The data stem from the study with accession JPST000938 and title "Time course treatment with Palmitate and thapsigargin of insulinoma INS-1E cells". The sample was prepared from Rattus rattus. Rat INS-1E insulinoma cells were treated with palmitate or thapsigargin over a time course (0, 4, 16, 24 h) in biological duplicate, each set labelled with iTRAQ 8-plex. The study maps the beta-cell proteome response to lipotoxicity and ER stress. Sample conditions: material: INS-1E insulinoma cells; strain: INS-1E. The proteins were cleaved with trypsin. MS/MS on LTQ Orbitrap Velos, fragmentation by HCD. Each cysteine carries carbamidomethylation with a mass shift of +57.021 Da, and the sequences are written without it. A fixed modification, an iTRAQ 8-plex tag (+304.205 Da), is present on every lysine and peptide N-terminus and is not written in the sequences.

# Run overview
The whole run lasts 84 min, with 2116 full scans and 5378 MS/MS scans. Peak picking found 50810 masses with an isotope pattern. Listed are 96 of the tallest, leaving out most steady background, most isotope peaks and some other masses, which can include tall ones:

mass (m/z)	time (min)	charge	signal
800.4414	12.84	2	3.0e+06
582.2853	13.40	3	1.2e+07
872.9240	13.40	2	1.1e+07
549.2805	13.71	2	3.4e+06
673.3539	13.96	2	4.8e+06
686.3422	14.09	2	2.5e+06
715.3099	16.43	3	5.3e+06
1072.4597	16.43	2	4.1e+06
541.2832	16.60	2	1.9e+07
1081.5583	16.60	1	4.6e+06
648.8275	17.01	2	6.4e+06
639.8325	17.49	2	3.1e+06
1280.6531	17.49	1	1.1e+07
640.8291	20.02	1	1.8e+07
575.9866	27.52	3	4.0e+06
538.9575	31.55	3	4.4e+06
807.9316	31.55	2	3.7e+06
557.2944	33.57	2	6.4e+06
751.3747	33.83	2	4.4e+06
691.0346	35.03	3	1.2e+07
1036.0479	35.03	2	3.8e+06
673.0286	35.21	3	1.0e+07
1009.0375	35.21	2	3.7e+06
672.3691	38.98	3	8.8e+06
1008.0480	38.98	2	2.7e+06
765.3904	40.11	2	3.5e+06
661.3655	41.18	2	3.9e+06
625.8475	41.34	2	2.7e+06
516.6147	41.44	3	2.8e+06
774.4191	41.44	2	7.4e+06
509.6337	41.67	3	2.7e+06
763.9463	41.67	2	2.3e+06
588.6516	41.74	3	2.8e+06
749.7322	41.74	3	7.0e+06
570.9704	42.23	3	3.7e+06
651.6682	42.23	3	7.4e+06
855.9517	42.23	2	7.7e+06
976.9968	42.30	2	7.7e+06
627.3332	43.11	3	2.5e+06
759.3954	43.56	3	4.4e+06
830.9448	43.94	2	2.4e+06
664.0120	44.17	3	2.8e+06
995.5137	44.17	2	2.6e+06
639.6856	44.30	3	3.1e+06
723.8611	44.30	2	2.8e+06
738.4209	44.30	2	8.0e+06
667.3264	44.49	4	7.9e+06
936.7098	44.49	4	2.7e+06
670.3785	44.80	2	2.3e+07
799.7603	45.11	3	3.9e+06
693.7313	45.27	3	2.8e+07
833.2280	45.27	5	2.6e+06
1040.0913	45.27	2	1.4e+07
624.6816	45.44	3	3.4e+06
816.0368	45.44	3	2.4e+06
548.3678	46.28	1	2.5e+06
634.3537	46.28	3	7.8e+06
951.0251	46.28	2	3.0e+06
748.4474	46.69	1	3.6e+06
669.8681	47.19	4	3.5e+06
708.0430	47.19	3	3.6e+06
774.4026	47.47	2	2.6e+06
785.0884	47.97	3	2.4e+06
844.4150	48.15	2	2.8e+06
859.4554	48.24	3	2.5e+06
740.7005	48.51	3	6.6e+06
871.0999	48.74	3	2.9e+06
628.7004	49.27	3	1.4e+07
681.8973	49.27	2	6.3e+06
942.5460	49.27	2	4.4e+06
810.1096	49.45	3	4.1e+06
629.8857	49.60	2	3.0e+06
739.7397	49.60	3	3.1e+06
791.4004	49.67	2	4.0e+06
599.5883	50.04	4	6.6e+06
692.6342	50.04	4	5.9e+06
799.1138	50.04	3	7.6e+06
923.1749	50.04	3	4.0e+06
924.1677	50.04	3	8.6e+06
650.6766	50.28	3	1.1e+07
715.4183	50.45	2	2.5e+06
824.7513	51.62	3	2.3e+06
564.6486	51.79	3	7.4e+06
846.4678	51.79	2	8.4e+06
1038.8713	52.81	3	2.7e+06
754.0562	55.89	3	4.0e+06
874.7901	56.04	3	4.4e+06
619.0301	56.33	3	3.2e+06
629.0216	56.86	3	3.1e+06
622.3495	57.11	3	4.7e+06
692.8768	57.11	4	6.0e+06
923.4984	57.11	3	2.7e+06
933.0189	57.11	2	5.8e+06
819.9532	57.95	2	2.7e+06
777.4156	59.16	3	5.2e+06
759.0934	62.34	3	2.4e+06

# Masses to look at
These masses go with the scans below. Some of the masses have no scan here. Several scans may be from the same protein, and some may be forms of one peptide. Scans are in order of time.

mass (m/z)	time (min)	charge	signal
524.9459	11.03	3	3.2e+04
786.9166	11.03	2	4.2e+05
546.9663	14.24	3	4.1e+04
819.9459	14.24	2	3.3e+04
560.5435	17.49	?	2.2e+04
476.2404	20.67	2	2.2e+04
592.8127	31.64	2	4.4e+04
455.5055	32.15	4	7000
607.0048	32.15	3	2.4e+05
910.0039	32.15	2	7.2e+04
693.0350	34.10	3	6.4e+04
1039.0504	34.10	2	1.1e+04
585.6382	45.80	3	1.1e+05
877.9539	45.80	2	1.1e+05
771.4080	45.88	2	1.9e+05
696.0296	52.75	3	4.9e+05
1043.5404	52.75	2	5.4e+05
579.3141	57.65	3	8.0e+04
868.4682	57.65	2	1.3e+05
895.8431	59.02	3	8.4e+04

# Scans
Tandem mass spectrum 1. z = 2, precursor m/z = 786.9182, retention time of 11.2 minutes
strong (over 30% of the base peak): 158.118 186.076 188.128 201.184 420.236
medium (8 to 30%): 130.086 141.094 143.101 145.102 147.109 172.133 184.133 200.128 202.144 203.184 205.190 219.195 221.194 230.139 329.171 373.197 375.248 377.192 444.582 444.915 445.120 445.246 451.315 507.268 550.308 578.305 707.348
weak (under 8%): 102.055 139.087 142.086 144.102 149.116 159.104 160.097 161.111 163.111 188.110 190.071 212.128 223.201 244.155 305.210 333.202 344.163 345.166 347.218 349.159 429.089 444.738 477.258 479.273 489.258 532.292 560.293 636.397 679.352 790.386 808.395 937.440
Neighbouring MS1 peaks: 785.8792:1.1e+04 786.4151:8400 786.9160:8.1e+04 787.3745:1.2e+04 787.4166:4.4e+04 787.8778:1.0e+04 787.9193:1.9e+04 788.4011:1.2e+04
Peptide: DSAETEGQK
Conf.: 99%
Source protein: Proline-rich coiled-coil 2C (Prrc2c, A0ABK0LXS5, Rattus norvegicus)
Peak identities: 102.055 (imm. E) | 305.210 (tag ion) | 420.236 (b1) | 451.315 (y1) | 479.273 (a2) | 489.258 (b2-H2O) | 507.268 (b2) | 550.308 (a3) | 560.293 (b3-H2O) | 578.305 (b3) | 636.397 (y3) | 679.352 (a4) | 707.348 (b4) | 790.386 (b5-H2O) | 808.395 (b5) | 937.440 (b6)

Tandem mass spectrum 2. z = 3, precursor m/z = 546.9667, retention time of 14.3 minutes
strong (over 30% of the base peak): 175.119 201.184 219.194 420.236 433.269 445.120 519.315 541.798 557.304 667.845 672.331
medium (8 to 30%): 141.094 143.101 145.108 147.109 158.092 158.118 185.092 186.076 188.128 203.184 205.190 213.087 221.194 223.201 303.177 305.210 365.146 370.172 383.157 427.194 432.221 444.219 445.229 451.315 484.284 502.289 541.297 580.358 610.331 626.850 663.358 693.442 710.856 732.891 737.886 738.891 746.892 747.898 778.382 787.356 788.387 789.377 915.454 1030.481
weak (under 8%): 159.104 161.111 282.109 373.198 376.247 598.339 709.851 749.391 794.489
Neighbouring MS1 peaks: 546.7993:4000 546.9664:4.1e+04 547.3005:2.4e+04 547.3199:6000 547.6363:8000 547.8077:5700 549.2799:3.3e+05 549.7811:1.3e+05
Peptide: DKDDLGPDR
Conf.: 99%
Source protein: GTPase activating protein and VPS9 domains 1 (Gapvd1, D4A022, Rattus norvegicus)
Peak identities: 158.092 (y1-NH3) | 175.119 (y1) | 305.210 (tag ion) | 370.172 (y3-NH3) | 420.236 (b1) | 427.194 (y4-NH3) | 444.219 (y4) | 445.229 (y4 isotope) | 484.284 (b3++) | 541.297 (p-NH3+++) | 541.798 (b4++) | 557.304 (y5) | 598.339 (b5++) | 610.331 (y8++) | 626.850 (b6++) | 663.358 (int. KDD) | 672.331 (y6) | 732.891 (b8++) | 787.356 (y7)

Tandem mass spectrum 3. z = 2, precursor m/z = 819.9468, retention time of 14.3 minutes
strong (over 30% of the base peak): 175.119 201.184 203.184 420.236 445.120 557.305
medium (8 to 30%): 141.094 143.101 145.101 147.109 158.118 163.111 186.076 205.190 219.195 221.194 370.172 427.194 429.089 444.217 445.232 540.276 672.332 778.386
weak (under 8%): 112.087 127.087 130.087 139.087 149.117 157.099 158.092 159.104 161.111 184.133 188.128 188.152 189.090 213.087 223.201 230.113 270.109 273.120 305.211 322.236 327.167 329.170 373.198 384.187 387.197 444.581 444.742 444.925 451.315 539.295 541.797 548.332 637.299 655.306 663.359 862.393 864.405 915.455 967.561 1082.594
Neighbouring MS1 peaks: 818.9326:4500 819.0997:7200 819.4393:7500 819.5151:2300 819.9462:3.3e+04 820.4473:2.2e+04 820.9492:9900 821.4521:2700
The same neutral mass as scan 2, in a different charge state and at about the same time. The peaks in common include that scan's b1, b4++, y1, y4, y5 and y6.
Peptide: DKDDLGPDR
Conf.: 99%
Source protein: GTPase activating protein and VPS9 domains 1 (Gapvd1, D4A022, Rattus norvegicus)
Peak identities: 112.087 (imm. R-NH3) | 158.092 (y1-NH3) | 175.119 (y1) | 213.087 (int. PD) | 270.109 (int. GPD) | 273.120 (y2-NH3) | 305.211 (tag ion) | 370.172 (y3-NH3) | 387.197 (y3) | 420.236 (b1) | 427.194 (y4-NH3) | 444.217 (y4) | 539.295 (y5-H2O) | 540.276 (y5-NH3) | 541.797 (b4++) | 548.332 (int. KD) | 557.305 (y5) | 655.306 (y6-NH3) | 663.359 (int. KDD) | 672.332 (y6) | 967.561 (b3) | 1082.594 (b4)

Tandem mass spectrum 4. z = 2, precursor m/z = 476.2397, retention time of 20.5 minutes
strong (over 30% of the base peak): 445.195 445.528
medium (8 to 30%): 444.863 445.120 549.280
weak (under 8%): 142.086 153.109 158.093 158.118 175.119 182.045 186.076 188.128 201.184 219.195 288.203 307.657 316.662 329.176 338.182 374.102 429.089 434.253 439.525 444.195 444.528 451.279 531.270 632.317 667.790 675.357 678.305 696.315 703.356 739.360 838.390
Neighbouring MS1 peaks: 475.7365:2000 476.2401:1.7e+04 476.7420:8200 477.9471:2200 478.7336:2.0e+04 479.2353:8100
Peptide: none found

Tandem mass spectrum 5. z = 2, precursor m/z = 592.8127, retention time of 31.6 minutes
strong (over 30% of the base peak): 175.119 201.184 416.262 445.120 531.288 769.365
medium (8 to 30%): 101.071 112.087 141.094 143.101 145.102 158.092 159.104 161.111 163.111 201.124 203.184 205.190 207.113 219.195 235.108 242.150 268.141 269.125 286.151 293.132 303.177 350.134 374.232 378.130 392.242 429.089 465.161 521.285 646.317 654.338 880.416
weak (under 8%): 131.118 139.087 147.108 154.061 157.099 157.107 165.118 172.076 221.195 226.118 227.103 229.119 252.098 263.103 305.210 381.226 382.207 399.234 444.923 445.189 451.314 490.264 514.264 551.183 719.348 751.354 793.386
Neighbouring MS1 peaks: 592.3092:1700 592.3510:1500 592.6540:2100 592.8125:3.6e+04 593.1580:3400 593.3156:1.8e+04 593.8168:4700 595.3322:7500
Peptide: SFDDLQR
Conf.: 99%
Source protein: Platelet-derived growth factor subunit B (Pdgfb, Q05028, Rattus norvegicus)
Peak identities: 101.071 (imm. Q) | 112.087 (imm. R-NH3) | 157.107 (y1-H2O) | 158.092 (y1-NH3) | 175.119 (y1) | 201.124 (int. DL-CO) | 229.119 (int. DL) | 235.108 (int. FD-CO) | 242.150 (int. LQ) | 263.103 (int. FD) | 286.151 (y2-NH3) | 303.177 (y2) | 305.210 (tag ion) | 378.130 (int. FDD) | 392.242 (b1) | 399.234 (y3-NH3) | 416.262 (y3) | 514.264 (y4-NH3) | 531.288 (y4) | 646.317 (y5) | 654.338 (b3) | 751.354 (b4-H2O) | 769.365 (b4) | 793.386 (y6)

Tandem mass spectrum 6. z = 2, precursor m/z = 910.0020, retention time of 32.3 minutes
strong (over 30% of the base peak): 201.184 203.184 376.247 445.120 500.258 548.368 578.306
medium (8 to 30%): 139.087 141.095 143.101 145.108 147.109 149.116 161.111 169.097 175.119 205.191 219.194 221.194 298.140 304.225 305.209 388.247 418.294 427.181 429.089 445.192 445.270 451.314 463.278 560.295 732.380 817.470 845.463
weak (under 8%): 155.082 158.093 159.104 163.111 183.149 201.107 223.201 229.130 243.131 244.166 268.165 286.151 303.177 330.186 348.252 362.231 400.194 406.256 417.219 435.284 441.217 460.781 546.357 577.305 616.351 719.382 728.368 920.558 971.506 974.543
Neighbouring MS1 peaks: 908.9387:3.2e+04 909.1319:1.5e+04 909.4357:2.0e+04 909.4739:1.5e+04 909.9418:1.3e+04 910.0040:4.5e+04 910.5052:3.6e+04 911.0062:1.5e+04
Peptide: ASDPGLPAEEPK
Conf.: 99%
Source protein: Multifunctional protein CAD (Cad, A6HA81, Rattus norvegicus)
Peak identities: 268.165 (int. PGL) | 298.140 (int. PAE) | 305.209 (tag ion) | 348.252 (a1) | 376.247 (b1) | 427.181 (int. PAEE) | 435.284 (a2) | 445.270 (b2-H2O) | 451.314 (y1) | 463.278 (b2) | 548.368 (y2) | 560.295 (b3-H2O) | 578.306 (b3) | 732.380 (b5) | 817.470 (a6) | 845.463 (b6) | 974.543 (y6)

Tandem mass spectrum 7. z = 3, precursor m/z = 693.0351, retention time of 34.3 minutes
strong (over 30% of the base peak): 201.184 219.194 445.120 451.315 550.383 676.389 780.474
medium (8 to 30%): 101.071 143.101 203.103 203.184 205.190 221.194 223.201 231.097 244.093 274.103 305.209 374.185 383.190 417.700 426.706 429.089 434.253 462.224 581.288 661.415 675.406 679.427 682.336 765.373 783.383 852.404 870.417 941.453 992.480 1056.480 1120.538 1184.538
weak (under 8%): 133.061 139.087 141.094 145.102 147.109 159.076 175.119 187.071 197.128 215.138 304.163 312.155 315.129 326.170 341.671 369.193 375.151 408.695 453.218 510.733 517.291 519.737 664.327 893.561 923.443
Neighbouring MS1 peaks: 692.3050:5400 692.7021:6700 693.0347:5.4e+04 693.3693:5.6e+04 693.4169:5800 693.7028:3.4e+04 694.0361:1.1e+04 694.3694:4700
Peptide: EM[+15.9949]TTSADQITEVK
Conf.: 99%
Source protein: protein-serine/threonine phosphatase (Ssh2, A0ABK0L091, Rattus norvegicus)
Peak identities: 101.071 (imm. Q) | 159.076 (int. SA) | 187.071 (int. AD) | 197.128 (int. IT-H2O) | 203.103 (int. TT) | 215.138 (int. IT) | 231.097 (int. TE) | 244.093 (int. DQ) | 274.103 (int. SAD) | 305.209 (tag ion) | 315.129 (int. ADQ) | 375.151 (int. TSAD) | 434.253 (b1) | 451.315 (y1) | 517.291 (b2-CH4SO) | 550.383 (y2) | 581.288 (b2) | 661.415 (y3-H2O) | 664.327 (b3-H2O) | 679.427 (y3) | 682.336 (b3) | 765.373 (b4-H2O) | 780.474 (y4) | 783.383 (b4) | 852.404 (b5-H2O) | 870.417 (b5) | 893.561 (y5) | 923.443 (b6-H2O) | 941.453 (b6) | 992.480 (b7-CH4SO) | 1056.480 (b7) | 1120.538 (b8-CH4SO) | 1184.538 (b8)

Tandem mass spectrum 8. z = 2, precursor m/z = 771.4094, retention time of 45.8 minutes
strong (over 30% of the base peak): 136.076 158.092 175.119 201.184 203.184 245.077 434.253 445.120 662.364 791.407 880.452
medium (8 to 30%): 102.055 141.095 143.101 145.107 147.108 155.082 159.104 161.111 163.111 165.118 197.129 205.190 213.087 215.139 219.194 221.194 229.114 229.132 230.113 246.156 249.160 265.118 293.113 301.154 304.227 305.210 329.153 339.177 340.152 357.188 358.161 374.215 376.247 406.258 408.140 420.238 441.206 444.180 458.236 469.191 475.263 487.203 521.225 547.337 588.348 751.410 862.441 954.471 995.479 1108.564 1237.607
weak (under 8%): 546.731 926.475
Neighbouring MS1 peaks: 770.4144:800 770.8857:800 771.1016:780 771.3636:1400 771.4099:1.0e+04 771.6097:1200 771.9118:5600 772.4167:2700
Peptide: EIDEYITQAR
Conf.: 99%
Source protein: Receptor expression-enhancing protein (Reep2, A0A0G2K1L5, Rattus norvegicus)
Peak identities: 102.055 (imm. E) | 136.076 (imm. Y) | 158.092 (y1-NH3) | 175.119 (y1) | 197.129 (int. IT-H2O) | 215.139 (int. IT) | 229.114 (int. ID) | 229.132 (y2-NH3) | 230.113 (int. TQ) | 245.077 (int. DE) | 246.156 (y2) | 265.118 (int. EY-CO) | 293.113 (int. EY) | 301.154 (int. TQA) | 305.210 (tag ion) | 340.152 (int. IDE-H2O) | 357.188 (y3-NH3) | 358.161 (int. IDE) | 374.215 (y3) | 406.258 (a1) | 408.140 (int. DEY) | 434.253 (b1) | 458.236 (y4-NH3) | 475.263 (y4) | 521.225 (int. IDEY) | 547.337 (b2) | 588.348 (y5) | 662.364 (b3) | 751.410 (y6) | 791.407 (b4) | 862.441 (y7-H2O) | 880.452 (y7) | 926.475 (a5) | 954.471 (b5) | 995.479 (y8) | 1108.564 (y9)

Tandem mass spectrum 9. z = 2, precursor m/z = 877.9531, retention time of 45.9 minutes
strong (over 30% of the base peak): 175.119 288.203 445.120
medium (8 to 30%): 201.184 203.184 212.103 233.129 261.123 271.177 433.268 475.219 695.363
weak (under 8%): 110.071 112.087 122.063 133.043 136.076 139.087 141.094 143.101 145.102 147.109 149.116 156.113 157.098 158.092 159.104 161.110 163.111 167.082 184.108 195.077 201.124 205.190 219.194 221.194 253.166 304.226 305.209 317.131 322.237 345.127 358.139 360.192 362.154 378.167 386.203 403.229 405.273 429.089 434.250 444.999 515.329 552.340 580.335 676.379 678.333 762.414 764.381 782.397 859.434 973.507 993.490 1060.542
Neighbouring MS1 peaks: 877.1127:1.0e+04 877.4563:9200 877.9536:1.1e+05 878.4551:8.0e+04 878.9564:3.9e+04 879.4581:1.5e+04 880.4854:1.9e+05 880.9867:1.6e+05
Peptide: QFDSPNPYVDIR
Conf.: 99%
Source protein: Laccase domain containing 1 (Lacc1, A0ABK0LVZ9, Rattus norvegicus)
Peak identities: 112.087 (imm. R-NH3) | 136.076 (imm. Y) | 158.092 (y1-NH3) | 175.119 (y1) | 184.108 (int. PN-CO) | 212.103 (int. PN) | 233.129 (int. PY-CO) | 261.123 (int. PY) | 271.177 (y2-NH3) | 288.203 (y2) | 305.209 (tag ion) | 360.192 (int. PYV) | 378.167 (int. YVD) | 386.203 (y3-NH3) | 403.229 (y3) | 405.273 (a1) | 433.268 (b1) | 475.219 (int. PYVD) | 552.340 (a2) | 580.335 (b2) | 678.333 (b3-NH3) | 695.363 (b3) | 762.414 (y6) | 764.381 (b4-H2O) | 782.397 (b4) | 859.434 (y7-NH3) | 973.507 (y8) | 993.490 (b6) | 1060.542 (y9)

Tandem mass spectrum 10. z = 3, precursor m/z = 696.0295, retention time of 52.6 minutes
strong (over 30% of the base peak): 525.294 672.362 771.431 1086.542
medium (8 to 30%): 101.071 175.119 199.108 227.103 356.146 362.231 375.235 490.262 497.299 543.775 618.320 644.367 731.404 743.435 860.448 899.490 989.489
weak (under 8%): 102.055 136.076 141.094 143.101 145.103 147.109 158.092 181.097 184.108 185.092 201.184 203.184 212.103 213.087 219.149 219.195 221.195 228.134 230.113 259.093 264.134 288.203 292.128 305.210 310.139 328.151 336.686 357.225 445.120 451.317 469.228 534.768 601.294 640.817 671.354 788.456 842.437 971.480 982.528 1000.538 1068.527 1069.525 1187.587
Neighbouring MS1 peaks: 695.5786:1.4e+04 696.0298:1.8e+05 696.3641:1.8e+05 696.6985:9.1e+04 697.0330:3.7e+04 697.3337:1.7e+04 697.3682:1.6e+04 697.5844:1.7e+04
Peptide: GYFVQTPEELQDSLR
Conf.: 99%
Source protein: 2-hydroxyacyl-CoA lyase 1 (Hacl1, Q8CHM7, Rattus norvegicus)
Peak identities: 101.071 (imm. Q) | 102.055 (imm. E) | 136.076 (imm. Y) | 158.092 (y1-NH3) | 175.119 (y1) | 181.097 (int. TP-H2O) | 199.108 (int. TP) | 212.103 (int. QT-H2O) | 227.103 (int. PE) | 228.134 (int. VQ) | 230.113 (int. QT) | 259.093 (int. EE) | 288.203 (y2) | 305.210 (tag ion) | 310.139 (int. TPE-H2O) | 328.151 (int. TPE) | 356.146 (int. PEE) | 357.225 (y3-H2O) | 362.231 (b1) | 375.235 (y3) | 469.228 (int. PEEL) | 490.262 (y4) | 497.299 (a2) | 525.294 (b2) | 534.768 (y9-H2O++) | 543.775 (y9++) | 601.294 (y5-NH3) | 618.320 (y5) | 644.367 (a3) | 672.362 (b3) | 731.404 (y6) | 743.435 (a4) | 771.431 (b4) | 842.437 (y7-H2O) | 860.448 (y7) | 899.490 (b5) | 971.480 (y8-H2O) | 982.528 (b6-H2O) | 989.489 (y8) | 1000.538 (b6) | 1068.527 (y9-H2O) | 1069.525 (y9-H2O isotope) | 1086.542 (y9) | 1187.587 (y10)

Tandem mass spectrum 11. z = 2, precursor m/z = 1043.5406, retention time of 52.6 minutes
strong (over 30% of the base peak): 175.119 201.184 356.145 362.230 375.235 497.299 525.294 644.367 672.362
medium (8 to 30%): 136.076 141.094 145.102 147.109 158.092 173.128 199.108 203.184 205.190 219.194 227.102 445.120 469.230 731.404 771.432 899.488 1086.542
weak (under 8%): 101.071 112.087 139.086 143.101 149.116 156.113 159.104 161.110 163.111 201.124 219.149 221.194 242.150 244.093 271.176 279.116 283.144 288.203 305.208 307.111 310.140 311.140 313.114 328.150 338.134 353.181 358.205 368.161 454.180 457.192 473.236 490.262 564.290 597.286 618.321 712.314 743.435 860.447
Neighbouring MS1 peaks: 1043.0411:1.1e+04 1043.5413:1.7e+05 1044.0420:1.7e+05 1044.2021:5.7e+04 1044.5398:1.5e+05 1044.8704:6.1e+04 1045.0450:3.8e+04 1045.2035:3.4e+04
The same neutral mass as scan 10, in a different charge state and at about the same time. The peaks in common include that scan's y1, y2, y3, y4, y5, y6, y7 and y9.
Peptide: GYFVQTPEELQDSLR
Conf.: 99%
Source protein: 2-hydroxyacyl-CoA lyase 1 (Hacl1, Q8CHM7, Rattus norvegicus)
Peak identities: 101.071 (imm. Q) | 112.087 (imm. R-NH3) | 136.076 (imm. Y) | 158.092 (y1-NH3) | 173.128 (int. SL-CO) | 175.119 (y1) | 199.108 (int. TP) | 201.124 (int. SL) | 227.102 (int. PE) | 242.150 (int. LQ) | 244.093 (int. QD) | 271.176 (y2-NH3) | 283.144 (int. YF-CO) | 288.203 (y2) | 305.208 (tag ion) | 310.140 (int. TPE-H2O) | 311.140 (int. YF) | 328.150 (int. TPE) | 338.134 (int. PEE-H2O) | 356.145 (int. PEE) | 358.205 (y3-NH3) | 362.230 (b1) | 375.235 (y3) | 457.192 (int. TPEE) | 469.230 (int. PEEL) | 473.236 (y4-NH3) | 490.262 (y4) | 497.299 (a2) | 525.294 (b2) | 597.286 (int. PEELQ) | 618.321 (y5) | 644.367 (a3) | 672.362 (b3) | 712.314 (int. PEELQD) | 731.404 (y6) | 743.435 (a4) | 771.432 (b4) | 860.447 (y7) | 899.488 (b5) | 1086.542 (y9)

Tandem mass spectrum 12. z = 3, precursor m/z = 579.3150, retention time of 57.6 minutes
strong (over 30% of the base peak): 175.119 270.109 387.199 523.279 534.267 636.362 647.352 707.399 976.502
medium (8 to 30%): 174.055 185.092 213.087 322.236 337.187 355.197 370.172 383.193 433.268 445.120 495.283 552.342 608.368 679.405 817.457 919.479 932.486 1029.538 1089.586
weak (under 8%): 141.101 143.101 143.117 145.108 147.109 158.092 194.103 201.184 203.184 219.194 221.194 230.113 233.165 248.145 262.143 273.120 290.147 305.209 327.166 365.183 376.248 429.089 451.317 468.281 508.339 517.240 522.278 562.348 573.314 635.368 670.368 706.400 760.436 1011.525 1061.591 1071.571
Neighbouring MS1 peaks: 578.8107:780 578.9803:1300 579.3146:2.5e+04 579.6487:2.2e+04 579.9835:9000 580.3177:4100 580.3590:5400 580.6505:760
Peptide: W[+31.9898]LAPDGLIFPDR
Conf.: 90%
Source protein: Protein arginine N-methyltransferase 1 (Prmt1, Q63009, Rattus norvegicus)
Peak identities: 158.092 (y1-NH3) | 175.119 (y1) | 185.092 (int. PD-CO) | 194.103 (y3++) | 213.087 (int. PD) | 270.109 (int. PDG) | 273.120 (y2-NH3) | 290.147 (y2) | 305.209 (tag ion) | 370.172 (y3-NH3) | 383.193 (int. PDGL) | 387.199 (y3) | 495.283 (a1) | 517.240 (y4-NH3) | 523.279 (b1) | 534.267 (y4) | 573.314 (p-H2O+++) | 608.368 (a2) | 636.362 (b2) | 647.352 (y5) | 679.405 (a3) | 707.399 (b3) | 760.436 (y6) | 817.457 (y7) | 919.479 (b5) | 932.486 (y8) | 976.502 (b6) | 1011.525 (y9-H2O) | 1029.538 (y9) | 1061.591 (a7) | 1071.571 (b7-H2O) | 1089.586 (b7)

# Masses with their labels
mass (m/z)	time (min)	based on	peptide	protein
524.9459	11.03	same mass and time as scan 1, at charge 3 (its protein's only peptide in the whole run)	DSAETEGQK	Prrc2c (rests on one peptide)
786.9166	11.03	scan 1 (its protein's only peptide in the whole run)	DSAETEGQK	Prrc2c (rests on one peptide)
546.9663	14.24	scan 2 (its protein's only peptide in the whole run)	DKDDLGPDR	Gapvd1 (rests on one peptide)
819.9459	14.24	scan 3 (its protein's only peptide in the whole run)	DKDDLGPDR	Gapvd1 (rests on one peptide)
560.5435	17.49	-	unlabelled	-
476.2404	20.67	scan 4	unlabelled	-
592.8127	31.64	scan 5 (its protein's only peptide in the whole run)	SFDDLQR	Pdgfb (rests on one peptide)
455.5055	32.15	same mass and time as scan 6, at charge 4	ASDPGLPAEEPK	Cad
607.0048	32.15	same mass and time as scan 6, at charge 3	ASDPGLPAEEPK	Cad
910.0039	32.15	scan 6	ASDPGLPAEEPK	Cad
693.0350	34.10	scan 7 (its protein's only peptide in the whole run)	EM[+15.9949]TTSADQITEVK	Ssh2 (rests on one peptide)
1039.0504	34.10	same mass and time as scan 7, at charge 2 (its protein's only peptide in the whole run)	EM[+15.9949]TTSADQITEVK	Ssh2 (rests on one peptide)
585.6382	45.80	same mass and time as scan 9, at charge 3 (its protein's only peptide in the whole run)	QFDSPNPYVDIR	Lacc1 (rests on one peptide)
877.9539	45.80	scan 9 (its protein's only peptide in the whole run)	QFDSPNPYVDIR	Lacc1 (rests on one peptide)
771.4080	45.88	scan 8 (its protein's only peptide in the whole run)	EIDEYITQAR	Reep2 (rests on one peptide)
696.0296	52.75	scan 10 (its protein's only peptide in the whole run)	GYFVQTPEELQDSLR	Hacl1 (rests on one peptide)
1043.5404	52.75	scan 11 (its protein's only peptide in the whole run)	GYFVQTPEELQDSLR	Hacl1 (rests on one peptide)
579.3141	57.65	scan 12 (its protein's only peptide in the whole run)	W[+31.9898]LAPDGLIFPDR	Prmt1 (rests on one peptide)
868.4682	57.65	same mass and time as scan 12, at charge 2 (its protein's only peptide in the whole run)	W[+31.9898]LAPDGLIFPDR	Prmt1 (rests on one peptide)
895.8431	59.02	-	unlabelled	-